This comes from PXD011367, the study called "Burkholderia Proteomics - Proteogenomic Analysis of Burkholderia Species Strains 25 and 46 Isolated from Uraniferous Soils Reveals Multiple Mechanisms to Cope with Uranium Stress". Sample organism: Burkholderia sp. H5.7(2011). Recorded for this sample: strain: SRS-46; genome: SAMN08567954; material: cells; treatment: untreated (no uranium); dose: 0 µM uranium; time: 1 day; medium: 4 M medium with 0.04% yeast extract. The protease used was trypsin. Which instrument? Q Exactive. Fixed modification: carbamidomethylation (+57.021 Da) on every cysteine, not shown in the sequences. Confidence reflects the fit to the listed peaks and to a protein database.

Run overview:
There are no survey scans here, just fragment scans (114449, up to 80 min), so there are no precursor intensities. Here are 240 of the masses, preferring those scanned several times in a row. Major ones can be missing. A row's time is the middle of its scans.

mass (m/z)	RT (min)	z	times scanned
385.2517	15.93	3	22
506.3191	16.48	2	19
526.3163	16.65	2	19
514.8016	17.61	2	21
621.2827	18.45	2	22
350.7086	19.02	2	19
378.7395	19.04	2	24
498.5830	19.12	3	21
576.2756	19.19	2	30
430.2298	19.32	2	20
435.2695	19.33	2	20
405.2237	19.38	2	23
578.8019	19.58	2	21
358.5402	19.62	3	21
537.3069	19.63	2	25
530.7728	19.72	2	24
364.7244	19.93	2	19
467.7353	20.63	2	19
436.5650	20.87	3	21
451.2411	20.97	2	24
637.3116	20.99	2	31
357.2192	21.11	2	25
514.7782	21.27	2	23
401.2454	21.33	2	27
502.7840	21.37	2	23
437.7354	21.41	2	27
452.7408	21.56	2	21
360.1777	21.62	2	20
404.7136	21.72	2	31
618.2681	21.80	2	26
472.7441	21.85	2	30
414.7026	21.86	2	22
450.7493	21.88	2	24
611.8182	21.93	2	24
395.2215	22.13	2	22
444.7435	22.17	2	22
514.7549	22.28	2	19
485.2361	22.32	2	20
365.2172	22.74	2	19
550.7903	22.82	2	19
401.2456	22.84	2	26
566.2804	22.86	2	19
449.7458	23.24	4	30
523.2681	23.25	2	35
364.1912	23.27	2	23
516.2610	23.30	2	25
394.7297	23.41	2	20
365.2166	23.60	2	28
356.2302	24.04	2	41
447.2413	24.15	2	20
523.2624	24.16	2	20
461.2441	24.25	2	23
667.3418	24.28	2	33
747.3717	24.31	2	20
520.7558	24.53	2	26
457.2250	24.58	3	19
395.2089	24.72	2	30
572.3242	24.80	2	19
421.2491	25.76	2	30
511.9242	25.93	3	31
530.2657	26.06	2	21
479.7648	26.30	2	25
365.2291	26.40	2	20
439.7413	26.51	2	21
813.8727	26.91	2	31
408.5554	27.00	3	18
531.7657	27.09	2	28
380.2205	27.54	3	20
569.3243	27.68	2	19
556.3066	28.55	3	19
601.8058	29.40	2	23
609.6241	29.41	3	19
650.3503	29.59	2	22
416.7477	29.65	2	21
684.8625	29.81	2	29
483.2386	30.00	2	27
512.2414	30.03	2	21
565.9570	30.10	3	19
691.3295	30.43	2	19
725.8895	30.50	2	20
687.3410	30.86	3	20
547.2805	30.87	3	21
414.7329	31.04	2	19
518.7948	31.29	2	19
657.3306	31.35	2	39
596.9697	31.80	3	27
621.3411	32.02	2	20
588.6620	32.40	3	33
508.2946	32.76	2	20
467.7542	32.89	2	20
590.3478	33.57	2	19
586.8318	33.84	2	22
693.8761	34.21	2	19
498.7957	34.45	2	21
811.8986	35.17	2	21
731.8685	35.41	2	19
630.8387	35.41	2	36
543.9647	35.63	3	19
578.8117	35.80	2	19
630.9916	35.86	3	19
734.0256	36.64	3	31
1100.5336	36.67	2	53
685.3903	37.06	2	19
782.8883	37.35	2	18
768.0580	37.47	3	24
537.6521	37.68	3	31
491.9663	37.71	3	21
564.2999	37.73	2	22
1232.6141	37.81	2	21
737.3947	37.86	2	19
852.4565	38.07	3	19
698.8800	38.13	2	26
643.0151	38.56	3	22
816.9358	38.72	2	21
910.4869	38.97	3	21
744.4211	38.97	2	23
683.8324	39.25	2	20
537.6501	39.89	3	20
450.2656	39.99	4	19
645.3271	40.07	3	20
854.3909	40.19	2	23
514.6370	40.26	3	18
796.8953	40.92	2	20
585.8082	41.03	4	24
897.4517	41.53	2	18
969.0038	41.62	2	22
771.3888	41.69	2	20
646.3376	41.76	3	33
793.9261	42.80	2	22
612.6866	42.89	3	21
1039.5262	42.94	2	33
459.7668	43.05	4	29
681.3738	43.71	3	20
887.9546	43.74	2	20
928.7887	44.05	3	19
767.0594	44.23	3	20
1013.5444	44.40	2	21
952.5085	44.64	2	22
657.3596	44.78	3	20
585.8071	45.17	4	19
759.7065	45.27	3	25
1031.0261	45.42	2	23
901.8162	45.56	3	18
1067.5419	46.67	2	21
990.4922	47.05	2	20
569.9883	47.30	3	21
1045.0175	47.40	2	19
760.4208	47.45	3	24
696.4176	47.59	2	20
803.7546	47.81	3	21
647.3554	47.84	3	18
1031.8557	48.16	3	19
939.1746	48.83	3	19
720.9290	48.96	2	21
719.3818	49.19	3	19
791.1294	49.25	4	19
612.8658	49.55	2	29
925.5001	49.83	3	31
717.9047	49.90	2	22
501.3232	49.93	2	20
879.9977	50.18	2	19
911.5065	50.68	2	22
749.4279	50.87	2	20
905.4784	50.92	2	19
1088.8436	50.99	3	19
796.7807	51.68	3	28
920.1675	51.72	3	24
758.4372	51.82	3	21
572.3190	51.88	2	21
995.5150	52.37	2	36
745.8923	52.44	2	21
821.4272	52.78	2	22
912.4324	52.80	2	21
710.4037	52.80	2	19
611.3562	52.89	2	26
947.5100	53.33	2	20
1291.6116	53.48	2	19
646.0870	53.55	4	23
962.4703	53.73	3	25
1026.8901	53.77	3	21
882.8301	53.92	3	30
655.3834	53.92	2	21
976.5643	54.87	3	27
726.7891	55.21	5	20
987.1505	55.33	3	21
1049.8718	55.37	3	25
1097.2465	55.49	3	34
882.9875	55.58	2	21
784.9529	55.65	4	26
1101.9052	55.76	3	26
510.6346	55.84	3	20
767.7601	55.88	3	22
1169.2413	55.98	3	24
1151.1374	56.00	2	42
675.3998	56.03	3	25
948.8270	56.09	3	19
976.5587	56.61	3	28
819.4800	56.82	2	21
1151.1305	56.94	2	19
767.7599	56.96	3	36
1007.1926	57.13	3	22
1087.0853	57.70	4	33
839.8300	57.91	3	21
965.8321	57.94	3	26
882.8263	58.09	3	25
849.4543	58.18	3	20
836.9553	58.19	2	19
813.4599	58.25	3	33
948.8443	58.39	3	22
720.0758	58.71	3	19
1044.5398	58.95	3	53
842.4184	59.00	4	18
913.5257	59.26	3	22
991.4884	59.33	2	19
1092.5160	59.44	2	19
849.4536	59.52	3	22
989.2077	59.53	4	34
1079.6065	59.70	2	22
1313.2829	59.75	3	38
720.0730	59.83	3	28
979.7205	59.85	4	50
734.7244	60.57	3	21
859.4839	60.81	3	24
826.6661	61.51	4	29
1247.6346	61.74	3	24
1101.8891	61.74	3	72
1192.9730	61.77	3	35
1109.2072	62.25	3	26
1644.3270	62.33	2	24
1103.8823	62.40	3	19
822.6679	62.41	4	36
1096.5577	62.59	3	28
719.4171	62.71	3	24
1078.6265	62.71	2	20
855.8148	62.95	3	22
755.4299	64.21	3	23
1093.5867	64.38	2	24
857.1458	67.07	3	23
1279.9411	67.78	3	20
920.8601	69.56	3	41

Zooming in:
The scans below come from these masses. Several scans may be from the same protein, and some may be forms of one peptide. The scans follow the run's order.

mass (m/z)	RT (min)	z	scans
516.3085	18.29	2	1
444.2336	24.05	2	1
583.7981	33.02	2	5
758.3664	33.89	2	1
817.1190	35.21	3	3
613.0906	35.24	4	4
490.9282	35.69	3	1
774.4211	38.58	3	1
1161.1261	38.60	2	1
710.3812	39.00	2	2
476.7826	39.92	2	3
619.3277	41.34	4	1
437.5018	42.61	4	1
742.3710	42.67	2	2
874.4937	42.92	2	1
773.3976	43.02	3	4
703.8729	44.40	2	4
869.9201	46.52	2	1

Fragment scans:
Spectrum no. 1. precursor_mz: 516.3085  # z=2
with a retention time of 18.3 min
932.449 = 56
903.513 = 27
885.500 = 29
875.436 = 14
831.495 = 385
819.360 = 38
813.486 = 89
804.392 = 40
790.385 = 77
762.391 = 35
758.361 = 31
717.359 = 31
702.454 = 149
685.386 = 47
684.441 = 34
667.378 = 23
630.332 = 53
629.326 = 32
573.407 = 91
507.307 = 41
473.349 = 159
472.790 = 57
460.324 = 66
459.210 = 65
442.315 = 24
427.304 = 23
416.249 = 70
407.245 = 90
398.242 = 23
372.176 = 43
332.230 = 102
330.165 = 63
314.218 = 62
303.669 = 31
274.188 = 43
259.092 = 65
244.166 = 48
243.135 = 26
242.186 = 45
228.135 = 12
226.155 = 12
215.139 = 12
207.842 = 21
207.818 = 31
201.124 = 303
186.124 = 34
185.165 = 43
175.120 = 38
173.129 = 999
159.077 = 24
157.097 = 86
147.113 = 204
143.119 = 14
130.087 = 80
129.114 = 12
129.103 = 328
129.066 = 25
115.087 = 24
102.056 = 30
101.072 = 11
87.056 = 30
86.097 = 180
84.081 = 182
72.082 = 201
Best match: none found

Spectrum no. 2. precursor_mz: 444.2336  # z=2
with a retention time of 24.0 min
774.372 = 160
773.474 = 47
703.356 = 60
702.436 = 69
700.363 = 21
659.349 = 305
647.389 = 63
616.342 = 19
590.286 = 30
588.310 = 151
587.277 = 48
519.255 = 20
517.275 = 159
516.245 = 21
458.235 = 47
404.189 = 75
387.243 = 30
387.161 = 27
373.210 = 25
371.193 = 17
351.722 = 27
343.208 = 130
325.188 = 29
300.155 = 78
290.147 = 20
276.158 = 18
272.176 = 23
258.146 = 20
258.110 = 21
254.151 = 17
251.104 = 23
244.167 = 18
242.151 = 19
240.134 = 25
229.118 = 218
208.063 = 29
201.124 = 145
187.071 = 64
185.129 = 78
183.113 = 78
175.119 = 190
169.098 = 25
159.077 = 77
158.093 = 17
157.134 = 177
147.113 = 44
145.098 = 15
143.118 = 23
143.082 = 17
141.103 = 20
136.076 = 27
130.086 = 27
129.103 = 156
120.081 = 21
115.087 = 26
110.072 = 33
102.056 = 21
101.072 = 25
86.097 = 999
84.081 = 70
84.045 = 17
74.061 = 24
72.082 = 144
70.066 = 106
Best match: LDAALNDR - 99%
Fragment matches:
m/z 86.097: imm(L/I)
m/z 659.349: y6
m/z 229.118: b2
m/z 175.119: y1
m/z 157.134: internal AL-CO
m/z 774.372: y7
m/z 517.275: y4
m/z 588.310: y5
m/z 201.124: a2
m/z 185.129: internal AL
m/z 300.155: b3
m/z 159.077: internal DA-CO
m/z 404.189: y3
m/z 187.071: internal DA
m/z 387.161: y3-NH3
m/z 115.087: internal AA-CO
m/z 258.110: internal DAA
m/z 290.147: y2
m/z 371.193: b4
m/z 143.082: internal AA
m/z 158.093: y1-NH3

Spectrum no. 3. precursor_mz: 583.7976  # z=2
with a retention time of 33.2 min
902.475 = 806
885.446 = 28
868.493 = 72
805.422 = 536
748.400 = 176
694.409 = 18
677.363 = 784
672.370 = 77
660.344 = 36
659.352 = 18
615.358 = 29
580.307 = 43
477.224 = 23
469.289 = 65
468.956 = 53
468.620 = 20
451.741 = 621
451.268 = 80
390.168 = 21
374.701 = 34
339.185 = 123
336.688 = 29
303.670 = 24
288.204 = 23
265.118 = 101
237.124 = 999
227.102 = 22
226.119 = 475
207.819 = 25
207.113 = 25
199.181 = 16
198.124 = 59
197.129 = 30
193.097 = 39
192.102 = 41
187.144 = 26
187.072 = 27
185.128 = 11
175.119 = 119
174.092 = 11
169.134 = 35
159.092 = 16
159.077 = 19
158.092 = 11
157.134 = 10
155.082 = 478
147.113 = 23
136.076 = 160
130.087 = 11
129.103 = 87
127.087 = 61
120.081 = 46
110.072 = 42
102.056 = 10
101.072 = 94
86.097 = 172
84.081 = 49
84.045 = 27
Best match: TYPGAPEYLR - 99%
Fragment matches:
m/z 237.124: a2
m/z 902.475: y8
m/z 677.363: y5
m/z 451.741: y8 2+
m/z 805.422: y7
m/z 155.082: internal PG
m/z 226.119: internal PGA
m/z 748.400: y6
m/z 86.097: imm(L/I)
m/z 136.076: imm(Y)
m/z 339.185: y5 2+
m/z 175.119: y1
m/z 265.118: b2
m/z 451.268: y3
m/z 127.087: internal PG-CO
m/z 580.307: y4
m/z 374.701: y6 2+
m/z 885.446: y8-NH3
m/z 84.045: imm(E-H2O)
m/z 288.204: y2
m/z 227.102: internal PE
m/z 390.168: internal PEY
m/z 659.352: y5-H2O
m/z 158.092: y1-NH3
m/z 102.056: imm(E)

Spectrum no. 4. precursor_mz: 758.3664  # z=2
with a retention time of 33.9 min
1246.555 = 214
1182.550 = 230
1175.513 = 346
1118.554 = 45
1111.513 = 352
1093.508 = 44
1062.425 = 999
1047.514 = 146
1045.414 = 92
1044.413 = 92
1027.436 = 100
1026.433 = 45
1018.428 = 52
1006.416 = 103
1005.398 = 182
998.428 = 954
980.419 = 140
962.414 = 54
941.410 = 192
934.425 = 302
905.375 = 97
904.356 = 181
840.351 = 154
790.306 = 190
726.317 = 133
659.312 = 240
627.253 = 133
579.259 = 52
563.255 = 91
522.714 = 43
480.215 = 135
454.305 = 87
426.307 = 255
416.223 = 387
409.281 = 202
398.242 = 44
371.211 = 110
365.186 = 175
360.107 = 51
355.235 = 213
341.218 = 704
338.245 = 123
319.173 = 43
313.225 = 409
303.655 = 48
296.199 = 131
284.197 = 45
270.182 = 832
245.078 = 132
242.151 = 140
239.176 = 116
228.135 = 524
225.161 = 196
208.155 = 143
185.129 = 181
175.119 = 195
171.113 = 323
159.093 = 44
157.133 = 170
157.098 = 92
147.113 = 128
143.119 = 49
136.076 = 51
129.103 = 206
Best match: LGVALGTNYM[Oxidation]DM[Oxidation]AK - 99%
Fragment matches:
m/z 1062.425: y9
m/z 998.428: y9-CH4SO
m/z 270.182: b3
m/z 341.218: b4
m/z 228.135: internal GVA
m/z 313.225: a4
m/z 1111.513: y10-CH4SO
m/z 1175.513: y10
m/z 171.113: b2
m/z 426.307: a5
m/z 1182.550: y11-CH4SO
m/z 1246.555: y11
m/z 129.103: y1-H2O
m/z 941.410: y8-CH4SO
m/z 790.306: y6
m/z 1005.398: y8
m/z 904.356: y7
m/z 365.186: y3
m/z 242.151: internal ALG
m/z 480.215: y4
m/z 726.317: y6-CH4SO
m/z 627.253: y5
m/z 147.113: y1
m/z 1045.414: y9-NH3
m/z 1044.413: y9-H2O
m/z 563.255: y5-CH4SO
m/z 454.305: b5
m/z 579.259: y10-H2O 2+
m/z 136.076: imm(Y)
m/z 143.119: a2
m/z 284.197: internal VAL
m/z 522.714: y9-H2O 2+

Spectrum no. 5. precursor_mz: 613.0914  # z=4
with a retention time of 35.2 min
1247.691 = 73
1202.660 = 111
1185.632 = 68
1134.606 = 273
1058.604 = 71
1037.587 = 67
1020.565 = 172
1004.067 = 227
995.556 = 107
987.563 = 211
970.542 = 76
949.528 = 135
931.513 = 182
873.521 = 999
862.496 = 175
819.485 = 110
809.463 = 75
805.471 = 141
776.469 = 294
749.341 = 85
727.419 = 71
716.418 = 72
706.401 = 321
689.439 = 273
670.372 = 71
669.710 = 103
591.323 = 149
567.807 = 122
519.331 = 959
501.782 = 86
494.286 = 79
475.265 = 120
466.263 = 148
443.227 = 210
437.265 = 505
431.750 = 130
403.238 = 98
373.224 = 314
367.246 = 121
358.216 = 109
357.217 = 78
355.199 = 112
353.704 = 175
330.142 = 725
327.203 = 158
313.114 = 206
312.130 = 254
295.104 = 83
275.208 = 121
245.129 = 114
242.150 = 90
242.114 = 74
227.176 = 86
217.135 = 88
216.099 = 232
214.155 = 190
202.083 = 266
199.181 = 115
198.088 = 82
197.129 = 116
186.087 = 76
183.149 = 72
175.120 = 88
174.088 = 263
Best match: NSQLPLRPGANVGSANPSGIPFKK - 99%
Fragment matches:
m/z 873.521: y8
m/z 519.331: y4
m/z 330.142: b3
m/z 437.265: y8 2+
m/z 373.224: internal PFK
m/z 776.469: y7
m/z 689.439: y6
m/z 202.083: b2
m/z 174.088: a2
m/z 312.130: b3-H2O
m/z 216.099: internal SQ
m/z 1004.067: y20 2+
m/z 987.563: y9
m/z 443.227: b4
m/z 313.114: b3-NH3
m/z 214.155: internal QL-CO
m/z 367.246: internal PLR
m/z 275.208: y2
m/z 245.129: internal PF
m/z 355.199: internal PSGI
m/z 1202.660: y12
m/z 358.216: internal IPF
m/z 995.556: y20-NH3 2+
m/z 669.710: y20 3+
m/z 242.150: internal QL
m/z 217.135: internal PF-CO
m/z 198.088: internal SQ-H2O
m/z 494.286: y9 2+
m/z 186.087: internal AN
m/z 970.542: y9-NH3
m/z 809.463: b7
m/z 242.114: internal PSG
m/z 1247.691: b12
m/z 1058.604: y10
m/z 1185.632: y12-NH3

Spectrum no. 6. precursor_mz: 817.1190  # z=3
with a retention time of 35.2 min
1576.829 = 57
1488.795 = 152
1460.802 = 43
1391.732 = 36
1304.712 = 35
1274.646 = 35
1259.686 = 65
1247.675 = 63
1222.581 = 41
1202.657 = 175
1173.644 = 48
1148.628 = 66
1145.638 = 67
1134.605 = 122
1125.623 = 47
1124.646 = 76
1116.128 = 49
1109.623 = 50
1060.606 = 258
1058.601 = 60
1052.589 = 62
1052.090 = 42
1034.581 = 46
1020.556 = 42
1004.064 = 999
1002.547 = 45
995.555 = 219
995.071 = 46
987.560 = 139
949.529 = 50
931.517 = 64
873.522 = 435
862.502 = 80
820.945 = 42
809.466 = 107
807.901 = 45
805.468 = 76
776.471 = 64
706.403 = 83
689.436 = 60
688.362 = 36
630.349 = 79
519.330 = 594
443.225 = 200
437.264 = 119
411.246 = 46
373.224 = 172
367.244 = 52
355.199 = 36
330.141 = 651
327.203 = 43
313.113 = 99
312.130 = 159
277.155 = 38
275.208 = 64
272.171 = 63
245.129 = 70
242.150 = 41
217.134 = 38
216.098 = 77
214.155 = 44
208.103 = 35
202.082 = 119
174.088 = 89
The same neutral mass as scan 5, in a different charge state and at about the same time. The peaks in common include scan 5's y6, y7, y8, y8 2+, y9, y10, y12 and y20 2+.
Best match: NSQLPLRPGANVGSANPSGIPFKK - 99%
Fragment matches:
m/z 1004.064: y20 2+
m/z 330.141: b3
m/z 519.330: y4
m/z 873.522: y8
m/z 1060.606: y21 2+
m/z 995.555: y20-NH3 2+
m/z 443.225: b4
m/z 1202.657: y12
m/z 373.224: internal PFK
m/z 312.130: b3-H2O
m/z 987.560: y9
m/z 437.264: y8 2+
m/z 202.082: b2
m/z 809.466: b7
m/z 313.113: b3-NH3
m/z 174.088: a2
m/z 216.098: internal SQ
m/z 1124.646: y22 2+
m/z 245.129: internal PF
m/z 1145.638: y11
m/z 1148.628: b11
m/z 776.471: y7
m/z 275.208: y2
m/z 1052.589: y21-NH3 2+ isotope
m/z 689.436: y6
m/z 1058.601: y10
m/z 1576.829: b16
m/z 367.244: internal PLR
m/z 1116.128: y22-NH3 2+
m/z 1034.581: b10
m/z 214.155: internal QL-CO
m/z 820.945: y17 2+
m/z 1052.090: y21-NH3 2+
m/z 242.150: internal QL
m/z 217.134: internal PF-CO
m/z 1391.732: b14
m/z 355.199: internal PSGI
m/z 1304.712: b13

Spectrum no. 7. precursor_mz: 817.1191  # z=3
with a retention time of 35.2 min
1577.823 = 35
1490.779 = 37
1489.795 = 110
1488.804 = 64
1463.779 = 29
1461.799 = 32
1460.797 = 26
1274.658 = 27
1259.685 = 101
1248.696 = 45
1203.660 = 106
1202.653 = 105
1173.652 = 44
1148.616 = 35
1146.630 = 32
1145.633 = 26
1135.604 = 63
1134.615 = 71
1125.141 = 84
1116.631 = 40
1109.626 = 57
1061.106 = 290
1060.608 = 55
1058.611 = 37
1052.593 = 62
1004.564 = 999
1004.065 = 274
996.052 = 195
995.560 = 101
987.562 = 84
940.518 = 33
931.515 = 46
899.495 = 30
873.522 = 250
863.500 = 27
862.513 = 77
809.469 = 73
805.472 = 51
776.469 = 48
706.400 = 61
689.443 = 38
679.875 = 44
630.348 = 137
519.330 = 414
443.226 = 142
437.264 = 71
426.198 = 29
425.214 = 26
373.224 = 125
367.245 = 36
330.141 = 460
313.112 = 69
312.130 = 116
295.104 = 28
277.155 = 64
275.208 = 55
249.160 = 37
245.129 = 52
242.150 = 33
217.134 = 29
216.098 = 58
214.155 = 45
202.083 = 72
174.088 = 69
The same precursor as scan 6 and at about the same time. Recurring here: scan 6's y8, y8 2+, y9, y10, y11, y12, y20 2+ and y21 2+.
Best match: NSQLPLRPGANVGSANPSGIPFKK - 99%
Fragment matches:
m/z 330.141: b3
m/z 519.330: y4
m/z 1004.065: y20 2+
m/z 873.522: y8
m/z 443.226: b4
m/z 373.224: internal PFK
m/z 312.130: b3-H2O
m/z 1203.660: y12 isotope
m/z 1202.653: y12
m/z 995.560: y20-NH3 2+
m/z 987.562: y9
m/z 809.469: b7
m/z 202.083: b2
m/z 437.264: y8 2+
m/z 313.112: b3-NH3
m/z 174.088: a2
m/z 216.098: internal SQ
m/z 275.208: y2
m/z 1060.608: y21 2+
m/z 245.129: internal PF
m/z 776.469: y7
m/z 214.155: internal QL-CO
m/z 689.443: y6
m/z 1058.611: y10
m/z 367.245: internal PLR
m/z 1148.616: b11
m/z 242.150: internal QL
m/z 1146.630: y11 isotope
m/z 426.198: b4-NH3
m/z 217.134: internal PF-CO
m/z 425.214: b4-H2O
m/z 1145.633: y11

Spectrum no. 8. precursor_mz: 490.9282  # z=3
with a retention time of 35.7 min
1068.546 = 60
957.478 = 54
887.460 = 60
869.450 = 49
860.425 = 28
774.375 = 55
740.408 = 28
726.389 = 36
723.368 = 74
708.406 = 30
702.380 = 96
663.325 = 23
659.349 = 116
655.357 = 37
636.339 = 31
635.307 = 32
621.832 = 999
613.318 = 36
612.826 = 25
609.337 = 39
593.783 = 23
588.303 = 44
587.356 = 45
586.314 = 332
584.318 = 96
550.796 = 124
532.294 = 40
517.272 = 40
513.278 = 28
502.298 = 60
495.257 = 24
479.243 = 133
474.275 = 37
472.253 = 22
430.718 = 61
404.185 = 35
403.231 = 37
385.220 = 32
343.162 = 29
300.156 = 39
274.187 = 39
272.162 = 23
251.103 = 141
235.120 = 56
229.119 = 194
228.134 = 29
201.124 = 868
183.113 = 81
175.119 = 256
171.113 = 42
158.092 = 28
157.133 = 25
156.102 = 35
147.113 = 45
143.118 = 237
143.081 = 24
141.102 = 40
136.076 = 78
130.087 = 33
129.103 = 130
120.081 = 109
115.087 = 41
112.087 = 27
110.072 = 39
Against scan 2, the neutral mass is about 583.31 Da heavier. Recurring here: that scan's y1, y3, y4, y6 and y7.
Best match: DLAAGRLDAALNDR - 99%
Fragment matches:
m/z 621.832: y12 2+
m/z 201.124: a2
m/z 586.314: y11 2+
m/z 175.119: y1
m/z 229.119: b2
m/z 550.796: y10 2+
m/z 659.349: y6
m/z 584.318: b6
m/z 887.460: y8
m/z 774.375: y7
m/z 869.450: y8-H2O
m/z 115.087: internal AA-CO
m/z 517.272: y4
m/z 300.156: b3
m/z 613.318: y12-NH3 2+
m/z 404.185: y3
m/z 385.220: internal RLD
m/z 228.134: internal LN
m/z 343.162: internal LND
m/z 513.278: y9-H2O 2+
m/z 158.092: y1-NH3
m/z 112.087: imm(R-NH3)
m/z 612.826: y12-H2O 2+
m/z 143.081: internal AA
m/z 272.162: a3
Probable second peptide in the scan: GLINDPHLDNSFK [z=3] - y1 147.113, b2 171.113, y4 495.257, y6 723.368, y7 860.425, y8 957.478

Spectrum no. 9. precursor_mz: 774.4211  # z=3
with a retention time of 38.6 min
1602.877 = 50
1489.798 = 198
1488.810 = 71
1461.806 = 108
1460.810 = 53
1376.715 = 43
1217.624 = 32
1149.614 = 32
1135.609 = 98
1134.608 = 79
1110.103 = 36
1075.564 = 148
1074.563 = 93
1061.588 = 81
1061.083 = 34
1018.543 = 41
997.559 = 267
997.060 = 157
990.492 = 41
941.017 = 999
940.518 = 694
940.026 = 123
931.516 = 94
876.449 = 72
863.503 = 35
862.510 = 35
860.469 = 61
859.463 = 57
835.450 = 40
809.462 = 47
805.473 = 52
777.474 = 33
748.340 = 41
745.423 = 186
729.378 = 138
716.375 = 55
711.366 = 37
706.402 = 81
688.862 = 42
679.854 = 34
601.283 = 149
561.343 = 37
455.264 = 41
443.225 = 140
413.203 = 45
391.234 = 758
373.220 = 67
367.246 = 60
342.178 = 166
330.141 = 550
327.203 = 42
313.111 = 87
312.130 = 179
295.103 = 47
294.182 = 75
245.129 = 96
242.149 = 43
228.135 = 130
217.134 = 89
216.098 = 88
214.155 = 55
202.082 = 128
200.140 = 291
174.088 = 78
Compared with scan 6, the neutral mass is about 128.09 Da lighter. Shared peaks include scan 6's b2, b3, b4 and b7. Moved by the same mass, divided by the ion's charge: that scan's y4 to 391.234 (y3 here), y6 to 561.343 (y5 here), y8 to 745.423 (y7 here), y8 2+ to 373.220 (y7 2+ here), y9 to 859.463 (y8 here).
Best match: NSQLPLRPGANVGSANPSGIPFK - 99%
Fragment matches:
m/z 391.234: y3
m/z 330.141: b3
m/z 745.423: y7
m/z 312.130: b3-H2O
m/z 342.178: internal GANV
m/z 443.225: b4
m/z 202.082: b2
m/z 940.026: y19 2+
m/z 931.516: y19-NH3 2+
m/z 1074.563: y11
m/z 216.098: internal GSA
m/z 313.111: b3-NH3
m/z 174.088: a2
m/z 294.182: y2
m/z 373.220: y7 2+
m/z 860.469: y8 isotope
m/z 367.246: internal PLR
m/z 859.463: y8
m/z 809.462: b7
m/z 561.343: y5
m/z 679.854: y14 2+

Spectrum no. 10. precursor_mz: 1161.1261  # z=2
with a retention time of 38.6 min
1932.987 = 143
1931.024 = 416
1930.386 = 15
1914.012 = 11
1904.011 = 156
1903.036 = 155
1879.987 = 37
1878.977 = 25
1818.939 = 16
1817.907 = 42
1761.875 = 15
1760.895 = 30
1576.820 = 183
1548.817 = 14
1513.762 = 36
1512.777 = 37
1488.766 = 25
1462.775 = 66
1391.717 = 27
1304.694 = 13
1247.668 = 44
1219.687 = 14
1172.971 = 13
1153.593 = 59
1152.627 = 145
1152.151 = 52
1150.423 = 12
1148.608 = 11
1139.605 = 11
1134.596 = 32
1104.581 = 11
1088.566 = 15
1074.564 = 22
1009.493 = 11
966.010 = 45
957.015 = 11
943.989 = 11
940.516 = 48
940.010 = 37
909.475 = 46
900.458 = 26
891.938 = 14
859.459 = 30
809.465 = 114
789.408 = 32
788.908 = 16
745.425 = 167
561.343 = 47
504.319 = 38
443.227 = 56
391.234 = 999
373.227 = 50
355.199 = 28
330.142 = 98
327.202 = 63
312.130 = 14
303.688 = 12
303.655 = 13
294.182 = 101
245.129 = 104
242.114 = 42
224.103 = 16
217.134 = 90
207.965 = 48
The same neutral mass as scan 9, at another charge and at about the same time. Recurring here: that scan's b7, y2, y3, y5, y7, y8, y11 and y19 2+.
Best match: NSQLPLRPGANVGSANPSGIPFK - 99%
Fragment matches:
m/z 391.234: y3
m/z 1931.024: b20
m/z 1576.820: b16
m/z 745.425: y7
m/z 1152.627: precursor-NH3 2+
m/z 809.465: b7
m/z 245.129: internal PF
m/z 294.182: y2
m/z 330.142: b3
m/z 217.134: internal PF-CO
m/z 1462.775: b15
m/z 443.227: b4
m/z 940.516: y19 2+ isotope
m/z 561.343: y5
m/z 909.475: b19 2+
m/z 966.010: b20 2+
m/z 1247.668: b12
m/z 1817.907: b19
m/z 242.114: internal PSG
m/z 504.319: y4
m/z 1512.777: y16
m/z 940.010: y19 2+
m/z 1760.895: b18
m/z 859.459: y8
m/z 355.199: internal PSGI
m/z 1391.717: b14
m/z 900.458: b19-H2O 2+
m/z 1074.564: y11
m/z 788.908: b16 2+
m/z 224.103: internal PSG-H2O
m/z 312.130: b3-H2O
m/z 1219.687: a12
m/z 1548.817: a16
m/z 1304.694: b13
m/z 1914.012: b20-NH3
m/z 1148.608: b11
m/z 957.015: b20-H2O 2+

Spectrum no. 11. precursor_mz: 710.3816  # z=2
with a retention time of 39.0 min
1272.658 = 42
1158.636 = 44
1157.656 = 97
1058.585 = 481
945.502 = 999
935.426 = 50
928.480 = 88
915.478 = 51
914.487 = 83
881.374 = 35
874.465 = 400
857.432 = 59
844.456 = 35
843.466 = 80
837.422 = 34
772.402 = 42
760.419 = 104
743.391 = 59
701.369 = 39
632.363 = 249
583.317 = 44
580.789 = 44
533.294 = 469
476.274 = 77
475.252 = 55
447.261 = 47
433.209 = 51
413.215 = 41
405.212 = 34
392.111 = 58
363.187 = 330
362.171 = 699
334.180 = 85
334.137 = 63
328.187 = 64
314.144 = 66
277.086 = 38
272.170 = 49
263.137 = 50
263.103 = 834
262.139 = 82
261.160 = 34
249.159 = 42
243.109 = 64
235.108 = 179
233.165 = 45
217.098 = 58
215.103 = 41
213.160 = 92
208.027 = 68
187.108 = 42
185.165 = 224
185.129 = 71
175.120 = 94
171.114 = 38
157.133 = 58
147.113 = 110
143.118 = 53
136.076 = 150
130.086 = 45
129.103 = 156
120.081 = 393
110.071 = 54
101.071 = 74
Best match: FDVIANQVGITDK - 99%
Fragment matches:
m/z 945.502: y9
m/z 263.103: b2
m/z 362.171: b3
m/z 1058.585: y10
m/z 533.294: y5
m/z 874.465: y8
m/z 120.081: imm(F)
m/z 363.187: y3
m/z 632.363: y6
m/z 185.165: internal VI-CO
m/z 235.108: a2
m/z 129.103: y1-H2O
m/z 147.113: y1
m/z 760.419: y7
m/z 1157.656: y11
m/z 213.160: internal VI
m/z 928.480: y9-NH3
m/z 334.180: a3
m/z 262.139: y2
m/z 476.274: y4
m/z 101.071: imm(Q)
m/z 185.129: internal IA
m/z 314.144: internal ANQ
m/z 243.109: internal NQ
m/z 328.187: internal DVI
m/z 743.391: y7-NH3
m/z 857.432: y8-NH3
m/z 157.133: internal IA-CO
m/z 475.252: b4
m/z 143.118: internal GI-CO
m/z 447.261: a4
m/z 130.086: y1-NH3
m/z 187.108: internal DV-CO
m/z 215.103: internal DV
m/z 413.215: internal ANQV
m/z 701.369: precursor-H2O 2+
m/z 171.114: internal GI

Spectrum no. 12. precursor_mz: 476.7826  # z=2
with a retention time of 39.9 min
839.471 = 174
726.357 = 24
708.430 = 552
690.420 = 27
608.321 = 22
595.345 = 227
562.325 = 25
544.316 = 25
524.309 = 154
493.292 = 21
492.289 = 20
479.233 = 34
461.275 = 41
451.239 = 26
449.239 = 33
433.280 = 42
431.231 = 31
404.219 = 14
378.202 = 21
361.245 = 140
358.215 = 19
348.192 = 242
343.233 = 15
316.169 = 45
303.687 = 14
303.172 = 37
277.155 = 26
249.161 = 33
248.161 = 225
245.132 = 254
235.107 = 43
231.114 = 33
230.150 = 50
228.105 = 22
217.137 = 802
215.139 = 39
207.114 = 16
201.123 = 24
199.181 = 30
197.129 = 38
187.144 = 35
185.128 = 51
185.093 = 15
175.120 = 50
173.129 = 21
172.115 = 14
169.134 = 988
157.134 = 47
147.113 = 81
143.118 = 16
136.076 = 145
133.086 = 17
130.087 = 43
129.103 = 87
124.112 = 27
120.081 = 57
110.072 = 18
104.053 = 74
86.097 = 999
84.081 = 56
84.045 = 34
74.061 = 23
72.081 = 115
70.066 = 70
Best match: LMLAYLTK - 99%
Fragment matches:
m/z 86.097: imm(L/I)
m/z 217.137: a2
m/z 708.430: y6
m/z 245.132: b2
m/z 348.192: internal LAY
m/z 595.345: y5
m/z 248.161: y2
m/z 839.471: y7
m/z 524.309: y4
m/z 136.076: imm(Y)
m/z 361.245: y3
m/z 129.103: y1-H2O
m/z 147.113: y1
m/z 104.053: imm(M)
m/z 84.081: imm(K-NH3)
m/z 185.128: internal LA
m/z 230.150: y2-H2O
m/z 157.134: internal LA-CO
m/z 316.169: internal MLA
m/z 130.087: y1-NH3
m/z 235.107: internal AY
m/z 461.275: internal LAYL
m/z 215.139: internal LT
m/z 197.129: internal LT-H2O
m/z 187.144: internal LT-CO
m/z 479.233: internal MLAY
m/z 449.239: internal AYLT
m/z 249.161: internal YL-CO
m/z 690.420: y6-H2O
m/z 277.155: internal YL
m/z 74.061: imm(T)
m/z 378.202: internal YLT
m/z 358.215: b3
m/z 207.114: internal AY-CO
m/z 343.233: y3-H2O

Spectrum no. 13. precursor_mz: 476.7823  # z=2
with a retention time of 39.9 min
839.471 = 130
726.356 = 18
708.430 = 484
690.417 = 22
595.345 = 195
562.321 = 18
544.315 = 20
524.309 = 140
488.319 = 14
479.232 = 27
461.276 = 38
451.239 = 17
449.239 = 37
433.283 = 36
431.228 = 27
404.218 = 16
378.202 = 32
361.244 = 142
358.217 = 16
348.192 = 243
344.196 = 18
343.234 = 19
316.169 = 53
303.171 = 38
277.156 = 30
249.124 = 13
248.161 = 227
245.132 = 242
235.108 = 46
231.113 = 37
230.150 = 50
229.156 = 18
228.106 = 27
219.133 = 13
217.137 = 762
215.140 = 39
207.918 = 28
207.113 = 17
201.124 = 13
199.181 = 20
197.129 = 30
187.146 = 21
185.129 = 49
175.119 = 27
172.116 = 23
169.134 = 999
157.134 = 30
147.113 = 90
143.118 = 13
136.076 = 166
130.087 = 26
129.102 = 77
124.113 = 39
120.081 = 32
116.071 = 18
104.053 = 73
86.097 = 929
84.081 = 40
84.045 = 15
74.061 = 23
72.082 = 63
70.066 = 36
The same precursor as scan 12 and at about the same time. The peaks in common include that scan's b3, y1, y2, y3, y4, y5, y6 and y7.
Best match: LMLAYLTK - 99%
Fragment matches:
m/z 86.097: imm(L/I)
m/z 217.137: a2
m/z 708.430: y6
m/z 348.192: internal LAY
m/z 245.132: b2
m/z 248.161: y2
m/z 595.345: y5
m/z 136.076: imm(Y)
m/z 361.244: y3
m/z 524.309: y4
m/z 839.471: y7
m/z 147.113: y1
m/z 129.102: y1-H2O
m/z 104.053: imm(M)
m/z 316.169: internal MLA
m/z 230.150: y2-H2O
m/z 185.129: internal LA
m/z 235.108: internal AY
m/z 84.081: imm(K-NH3)
m/z 215.140: internal LT
m/z 461.276: internal LAYL
m/z 449.239: internal AYLT
m/z 378.202: internal YLT
m/z 157.134: internal LA-CO
m/z 277.156: internal YL
m/z 197.129: internal LT-H2O
m/z 479.232: internal MLAY
m/z 130.087: y1-NH3
m/z 74.061: imm(T)
m/z 690.417: y6-H2O
m/z 187.146: internal LT-CO
m/z 343.234: y3-H2O
m/z 207.113: internal AY-CO
m/z 358.217: b3

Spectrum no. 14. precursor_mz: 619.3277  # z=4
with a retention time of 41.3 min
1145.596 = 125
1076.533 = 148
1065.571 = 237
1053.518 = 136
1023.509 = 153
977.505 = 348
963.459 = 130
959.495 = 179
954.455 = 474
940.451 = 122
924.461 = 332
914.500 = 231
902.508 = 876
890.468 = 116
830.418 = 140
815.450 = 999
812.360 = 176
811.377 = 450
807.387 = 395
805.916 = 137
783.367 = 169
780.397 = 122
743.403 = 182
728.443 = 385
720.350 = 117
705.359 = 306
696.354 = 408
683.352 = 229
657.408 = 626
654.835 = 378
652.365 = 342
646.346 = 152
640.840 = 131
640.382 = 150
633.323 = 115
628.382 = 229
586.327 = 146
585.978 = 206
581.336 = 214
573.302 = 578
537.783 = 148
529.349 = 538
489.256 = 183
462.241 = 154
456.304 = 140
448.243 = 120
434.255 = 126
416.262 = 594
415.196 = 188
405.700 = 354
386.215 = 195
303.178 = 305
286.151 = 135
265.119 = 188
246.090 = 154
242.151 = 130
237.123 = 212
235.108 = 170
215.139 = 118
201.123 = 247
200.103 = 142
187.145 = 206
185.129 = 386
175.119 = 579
Best match: RKETLDFSPAYTYSSAQLIQR - 99%
Fragment matches:
m/z 902.508: y8
m/z 657.408: y5
m/z 416.262: y3
m/z 175.119: y1
m/z 573.302: b10 2+
m/z 529.349: y4
m/z 696.354: b12-H2O 2+
m/z 728.443: y6
m/z 654.835: b11 2+
m/z 977.505: b8
m/z 705.359: b12 2+
m/z 303.178: y2
m/z 1065.571: y9
m/z 628.382: b5
m/z 237.123: internal YT-CO
m/z 187.145: internal TL-CO
m/z 265.119: internal YT
m/z 489.256: b8 2+
m/z 743.403: b6
m/z 959.495: b8-H2O
m/z 235.108: internal FS
m/z 640.382: y5-NH3
m/z 537.783: b9 2+
m/z 200.103: internal AQ
m/z 286.151: y2-NH3
m/z 242.151: internal QL
m/z 1145.596: b10
m/z 215.139: internal TL
m/z 890.468: b7

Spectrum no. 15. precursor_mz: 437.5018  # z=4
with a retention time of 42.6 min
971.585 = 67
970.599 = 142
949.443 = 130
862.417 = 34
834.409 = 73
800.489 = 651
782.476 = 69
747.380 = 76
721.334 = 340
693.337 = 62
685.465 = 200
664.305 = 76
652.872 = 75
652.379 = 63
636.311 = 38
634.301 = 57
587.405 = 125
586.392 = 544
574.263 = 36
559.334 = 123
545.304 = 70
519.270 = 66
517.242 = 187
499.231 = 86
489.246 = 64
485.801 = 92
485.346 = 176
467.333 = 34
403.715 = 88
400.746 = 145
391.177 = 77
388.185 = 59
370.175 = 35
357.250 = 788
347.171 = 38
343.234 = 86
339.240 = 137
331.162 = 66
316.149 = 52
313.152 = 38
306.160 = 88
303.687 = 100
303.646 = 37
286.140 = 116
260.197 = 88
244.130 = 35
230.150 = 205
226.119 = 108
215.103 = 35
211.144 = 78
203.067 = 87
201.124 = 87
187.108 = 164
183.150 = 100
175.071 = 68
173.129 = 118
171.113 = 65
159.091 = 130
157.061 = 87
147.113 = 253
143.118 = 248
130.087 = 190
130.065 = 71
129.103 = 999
Best match: ISDKWFGIDVTKPIK - 99%
Fragment matches:
m/z 129.103: y1-H2O
m/z 357.250: y3
m/z 800.489: y7
m/z 586.392: y5
m/z 147.113: y1
m/z 143.118: internal GI-CO
m/z 230.150: internal TK
m/z 685.465: y6
m/z 130.087: y1-NH3
m/z 517.242: internal SDKW
m/z 485.346: y4
m/z 187.108: internal DV-CO
m/z 400.746: y7 2+
m/z 970.599: y9
m/z 339.240: y3-H2O
m/z 159.091: imm(W)
m/z 559.334: y10 2+
m/z 173.129: a2
m/z 286.140: internal GID
m/z 183.150: internal PI-CO
m/z 485.801: y9 2+
m/z 260.197: y2
m/z 201.124: b2
m/z 203.067: internal SD
m/z 343.234: y6 2+
m/z 211.144: internal PI
m/z 391.177: internal WFG
m/z 834.409: b7
m/z 545.304: y14 3+
m/z 782.476: y7-H2O
m/z 175.071: internal SD-CO
m/z 331.162: internal SDK
m/z 519.270: internal KWFG
m/z 171.113: internal GI
m/z 652.379: y11 2+
m/z 316.149: b3
m/z 313.152: internal SDK-H2O
m/z 215.103: internal DV
m/z 244.130: internal DK
m/z 467.333: y4-H2O

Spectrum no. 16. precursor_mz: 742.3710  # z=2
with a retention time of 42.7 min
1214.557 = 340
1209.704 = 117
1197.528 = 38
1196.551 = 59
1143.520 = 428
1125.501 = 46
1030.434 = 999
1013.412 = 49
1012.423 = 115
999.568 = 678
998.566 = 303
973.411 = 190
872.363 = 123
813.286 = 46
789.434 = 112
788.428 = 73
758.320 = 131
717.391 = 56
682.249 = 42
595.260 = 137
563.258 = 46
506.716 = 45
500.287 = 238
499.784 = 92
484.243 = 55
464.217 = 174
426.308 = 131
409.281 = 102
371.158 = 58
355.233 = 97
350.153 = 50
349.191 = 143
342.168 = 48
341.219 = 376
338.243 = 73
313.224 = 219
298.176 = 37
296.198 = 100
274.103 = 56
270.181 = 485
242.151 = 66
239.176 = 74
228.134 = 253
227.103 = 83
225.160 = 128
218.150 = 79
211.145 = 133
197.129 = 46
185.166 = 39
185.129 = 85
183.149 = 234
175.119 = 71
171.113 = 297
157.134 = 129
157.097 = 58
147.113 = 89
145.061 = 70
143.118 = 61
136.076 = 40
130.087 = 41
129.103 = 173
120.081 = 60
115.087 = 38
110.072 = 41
Compared with scan 4, this peptide measures about 31.99 Da lighter. Shared peaks include that scan's b2, b3, b4 and y1. Shifted by that mass: that scan's y5 to 595.260, y6 to 758.320, y7 to 872.363, y8 to 973.411, y9 to 1030.434.
Best match: LGVALGTNYMDMAK - 99%
Fragment matches:
m/z 1030.434: y9
m/z 270.181: b3
m/z 1143.520: y10
m/z 341.219: b4
m/z 1214.557: y11
m/z 171.113: b2
m/z 228.134: internal GVA
m/z 313.224: a4
m/z 973.411: y8
m/z 464.217: y4
m/z 129.103: y1-H2O
m/z 349.191: y3
m/z 595.260: y5
m/z 758.320: y6
m/z 157.134: internal AL-CO
m/z 872.363: y7
m/z 1012.423: y9-H2O
m/z 147.113: y1
m/z 185.129: internal AL
m/z 218.150: y2
m/z 242.151: internal ALG
m/z 143.118: a2
m/z 1196.551: y11-H2O
m/z 157.097: internal GV
m/z 1013.412: y9-NH3
m/z 563.258: y10-H2O 2+
m/z 1125.501: y10-H2O
m/z 506.716: y9-H2O 2+
m/z 130.087: y1-NH3
m/z 136.076: imm(Y)
m/z 1197.528: y11-NH3

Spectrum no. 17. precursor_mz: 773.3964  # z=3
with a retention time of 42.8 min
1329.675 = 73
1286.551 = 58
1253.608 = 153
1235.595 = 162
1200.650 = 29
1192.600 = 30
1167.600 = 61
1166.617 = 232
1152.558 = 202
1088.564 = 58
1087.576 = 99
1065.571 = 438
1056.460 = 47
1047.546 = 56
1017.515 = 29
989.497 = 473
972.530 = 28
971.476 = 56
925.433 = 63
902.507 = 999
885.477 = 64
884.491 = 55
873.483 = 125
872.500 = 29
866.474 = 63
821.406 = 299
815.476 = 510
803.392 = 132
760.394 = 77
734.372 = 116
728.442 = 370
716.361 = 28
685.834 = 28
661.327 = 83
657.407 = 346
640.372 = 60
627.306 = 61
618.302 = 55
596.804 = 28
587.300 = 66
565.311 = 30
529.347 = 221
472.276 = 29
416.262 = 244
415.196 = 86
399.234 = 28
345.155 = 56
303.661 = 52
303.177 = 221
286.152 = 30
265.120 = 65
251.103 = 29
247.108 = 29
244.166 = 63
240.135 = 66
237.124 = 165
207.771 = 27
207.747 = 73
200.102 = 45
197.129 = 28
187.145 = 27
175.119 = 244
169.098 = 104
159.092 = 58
Compared with scan 14, this peptide measures about 156.11 Da lighter. Recurring here: that scan's y1, y2, y3, y4, y5, y6, y8 and y9. Moved by the same mass, divided by the ion's charge: that scan's b5 to 472.276 (b4 here), b6 to 587.300 (b5 here), b8 to 821.406 (b7 here), b10 to 989.497 (b9 here), b12 2+ to 627.306 (b11 2+ here).
Best match: KETLDFSPAYTYSSAQLIQR - 99%
Fragment matches:
m/z 902.507: y8
m/z 815.476: y7
m/z 989.497: b9
m/z 1065.571: y9
m/z 728.442: y6
m/z 657.407: y5
m/z 821.406: b7
m/z 416.262: y3
m/z 175.119: y1
m/z 1166.617: y10
m/z 303.177: y2
m/z 529.347: y4
m/z 1152.558: b10
m/z 237.124: internal YT-CO
m/z 1235.595: b11-H2O
m/z 1253.608: b11
m/z 803.392: b7-H2O
m/z 734.372: b6
m/z 169.098: internal PA
m/z 1329.675: y11
m/z 240.135: b2-H2O
m/z 587.300: b5
m/z 265.120: internal YT
m/z 885.477: y8-NH3
m/z 627.306: b11 2+
m/z 971.476: b9-H2O
m/z 884.491: y8-H2O
m/z 618.302: b11-H2O 2+
m/z 200.102: internal AQ
m/z 286.152: y2-NH3
m/z 251.103: internal YS
m/z 247.108: internal YT-H2O
m/z 472.276: b4
m/z 716.361: b6-H2O
m/z 399.234: y3-NH3

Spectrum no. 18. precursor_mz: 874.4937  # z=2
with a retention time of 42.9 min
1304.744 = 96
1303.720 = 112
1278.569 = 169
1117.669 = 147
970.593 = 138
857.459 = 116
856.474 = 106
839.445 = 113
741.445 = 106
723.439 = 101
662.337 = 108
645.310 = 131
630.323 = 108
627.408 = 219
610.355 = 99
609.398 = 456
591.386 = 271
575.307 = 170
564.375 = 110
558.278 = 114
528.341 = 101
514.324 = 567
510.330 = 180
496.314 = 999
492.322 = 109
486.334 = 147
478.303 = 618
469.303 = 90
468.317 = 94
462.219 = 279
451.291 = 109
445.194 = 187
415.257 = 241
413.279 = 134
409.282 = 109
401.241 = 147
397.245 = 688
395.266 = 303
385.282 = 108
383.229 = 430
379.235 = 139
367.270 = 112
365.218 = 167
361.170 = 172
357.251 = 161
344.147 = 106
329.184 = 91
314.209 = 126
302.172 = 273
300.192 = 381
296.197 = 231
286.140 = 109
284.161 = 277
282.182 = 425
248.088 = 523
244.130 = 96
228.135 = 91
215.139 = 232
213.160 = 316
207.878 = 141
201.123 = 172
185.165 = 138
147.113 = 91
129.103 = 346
Best match: ISDKWFGIDVTKPIK at M+1 - 75% or other - 25%
Fragment matches:
m/z 129.103: y1-H2O
m/z 201.123: b2
m/z 357.251: y3
m/z 1117.669: y10
m/z 970.593: y9
m/z 1303.720: y11
m/z 630.323: b5
m/z 468.317: y4-NH3
m/z 147.113: y1

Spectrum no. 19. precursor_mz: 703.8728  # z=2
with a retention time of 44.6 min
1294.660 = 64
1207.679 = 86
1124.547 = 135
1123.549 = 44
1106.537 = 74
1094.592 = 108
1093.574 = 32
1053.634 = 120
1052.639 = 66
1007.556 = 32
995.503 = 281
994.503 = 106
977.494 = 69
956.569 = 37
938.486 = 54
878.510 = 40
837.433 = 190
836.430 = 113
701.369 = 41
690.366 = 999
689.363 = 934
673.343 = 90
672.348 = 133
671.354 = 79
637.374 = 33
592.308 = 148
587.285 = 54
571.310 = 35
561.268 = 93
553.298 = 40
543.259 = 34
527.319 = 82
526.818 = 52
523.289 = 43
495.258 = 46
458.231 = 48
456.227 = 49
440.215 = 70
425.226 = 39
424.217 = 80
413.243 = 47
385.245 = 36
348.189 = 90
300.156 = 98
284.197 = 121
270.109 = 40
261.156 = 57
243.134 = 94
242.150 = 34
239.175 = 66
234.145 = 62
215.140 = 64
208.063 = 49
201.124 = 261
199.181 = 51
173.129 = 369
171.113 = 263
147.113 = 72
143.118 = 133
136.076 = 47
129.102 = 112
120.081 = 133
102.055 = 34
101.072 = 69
Best match: IGLEGTFPPFNSK - 99%
Fragment matches:
m/z 689.363: y6
m/z 171.113: b2
m/z 592.308: y5
m/z 143.118: a2
m/z 120.081: imm(F)
m/z 284.197: b3
m/z 836.430: y7
m/z 129.102: y1-H2O
m/z 994.503: y9
m/z 300.156: internal GLE
m/z 348.189: y3
m/z 671.354: y6-H2O
m/z 147.113: y1
m/z 234.145: y2
m/z 456.227: internal PPFN
m/z 413.243: b4
m/z 495.258: y4
m/z 1123.549: y10
m/z 553.298: b6-H2O
m/z 385.245: a4
m/z 571.310: b6
m/z 102.055: imm(E)
m/z 543.259: internal PPFNS

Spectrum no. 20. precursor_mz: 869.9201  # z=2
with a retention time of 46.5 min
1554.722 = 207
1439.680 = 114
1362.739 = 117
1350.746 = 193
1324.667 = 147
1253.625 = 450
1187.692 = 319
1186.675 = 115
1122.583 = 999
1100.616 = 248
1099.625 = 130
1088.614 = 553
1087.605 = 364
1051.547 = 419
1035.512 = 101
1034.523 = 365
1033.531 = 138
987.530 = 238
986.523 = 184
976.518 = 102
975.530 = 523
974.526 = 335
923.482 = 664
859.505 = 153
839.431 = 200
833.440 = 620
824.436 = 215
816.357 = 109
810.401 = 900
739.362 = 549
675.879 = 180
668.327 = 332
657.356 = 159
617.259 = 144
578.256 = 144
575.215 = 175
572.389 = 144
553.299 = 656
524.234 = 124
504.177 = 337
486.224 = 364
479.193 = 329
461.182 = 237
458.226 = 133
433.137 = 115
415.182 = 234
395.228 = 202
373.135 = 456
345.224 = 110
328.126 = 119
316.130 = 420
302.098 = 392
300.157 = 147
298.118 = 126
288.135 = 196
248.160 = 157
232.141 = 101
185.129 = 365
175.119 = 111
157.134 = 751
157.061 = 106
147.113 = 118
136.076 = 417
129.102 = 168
Best match: AIDDAMAQLAADGTFTK - 99%
Fragment matches:
m/z 1122.583: y11
m/z 810.401: y8
m/z 157.134: a2
m/z 923.482: y9
m/z 553.299: y5
m/z 739.362: y7
m/z 1253.625: y12
m/z 1051.547: y10
m/z 302.098: internal DDA
m/z 185.129: b2
m/z 1034.523: y10-NH3
m/z 486.224: b5
m/z 668.327: y6
m/z 415.182: b4
m/z 1554.722: y15
m/z 395.228: y3
m/z 129.102: y1-H2O
m/z 248.160: y2
m/z 300.157: b3
m/z 1324.667: y13
m/z 617.259: b6
m/z 1033.531: y10-H2O
m/z 458.226: a5
m/z 147.113: y1
m/z 433.137: internal DDAM
m/z 1439.680: y14
m/z 816.357: b8

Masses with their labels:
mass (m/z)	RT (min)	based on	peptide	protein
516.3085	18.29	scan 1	unassigned	-
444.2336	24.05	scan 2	LDAALNDR	Cysteine ABC transporter substrate-binding protein (A0A102L3T2)
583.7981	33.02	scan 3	TYPGAPEYLR	Cysteine ABC transporter substrate-binding protein (A0A102L3T2)
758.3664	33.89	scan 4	LGVALGTNYM[Oxidation]DM[Oxidation]AK	Cysteine ABC transporter substrate-binding protein (A0A102L3T2)
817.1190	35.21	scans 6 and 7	NSQLPLRPGANVGSANPSGIPFKK	Cysteine ABC transporter substrate-binding protein (A0A102L3T2)
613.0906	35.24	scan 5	NSQLPLRPGANVGSANPSGIPFKK	Cysteine ABC transporter substrate-binding protein (A0A102L3T2)
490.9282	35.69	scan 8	DLAAGRLDAALNDR	Cysteine ABC transporter substrate-binding protein (A0A102L3T2)
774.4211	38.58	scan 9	NSQLPLRPGANVGSANPSGIPFK	Cysteine ABC transporter substrate-binding protein (A0A102L3T2)
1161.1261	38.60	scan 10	NSQLPLRPGANVGSANPSGIPFK	Cysteine ABC transporter substrate-binding protein (A0A102L3T2)
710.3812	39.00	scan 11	FDVIANQVGITDK	Cysteine ABC transporter substrate-binding protein (A0A102L3T2)
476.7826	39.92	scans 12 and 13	LMLAYLTK	Cysteine ABC transporter substrate-binding protein (A0A102L3T2)
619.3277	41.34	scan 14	RKETLDFSPAYTYSSAQLIQR	Cysteine ABC transporter substrate-binding protein (A0A102L3T2)
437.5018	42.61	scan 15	ISDKWFGIDVTKPIK	Cysteine ABC transporter substrate-binding protein (A0A102L3T2)
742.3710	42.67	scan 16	LGVALGTNYMDMAK	Cysteine ABC transporter substrate-binding protein (A0A102L3T2)
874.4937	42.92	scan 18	ISDKWFGIDVTKPIK at M+1 (uncertain)	Cysteine ABC transporter substrate-binding protein (A0A102L3T2), if the peptide is right
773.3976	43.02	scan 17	KETLDFSPAYTYSSAQLIQR	Cysteine ABC transporter substrate-binding protein (A0A102L3T2)
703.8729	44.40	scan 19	IGLEGTFPPFNSK	a variant or close relative of Cysteine ABC transporter substrate-binding protein (A0A102L3T2)
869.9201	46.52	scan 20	AIDDAMAQLAADGTFTK	Cysteine ABC transporter substrate-binding protein (A0A102L3T2)

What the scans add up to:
- Scans 2, 3, 4, 5, 6, 7, 8, 9, 10, 11, 12, 13, 14, 15, 16, 17, 19 and 20: 13 peptides of Cysteine ABC transporter substrate-binding protein (BW685_26865, A0A102L3T2, Burkholderia ubonensis) or of its close relatives. Scan 18 may belong here too.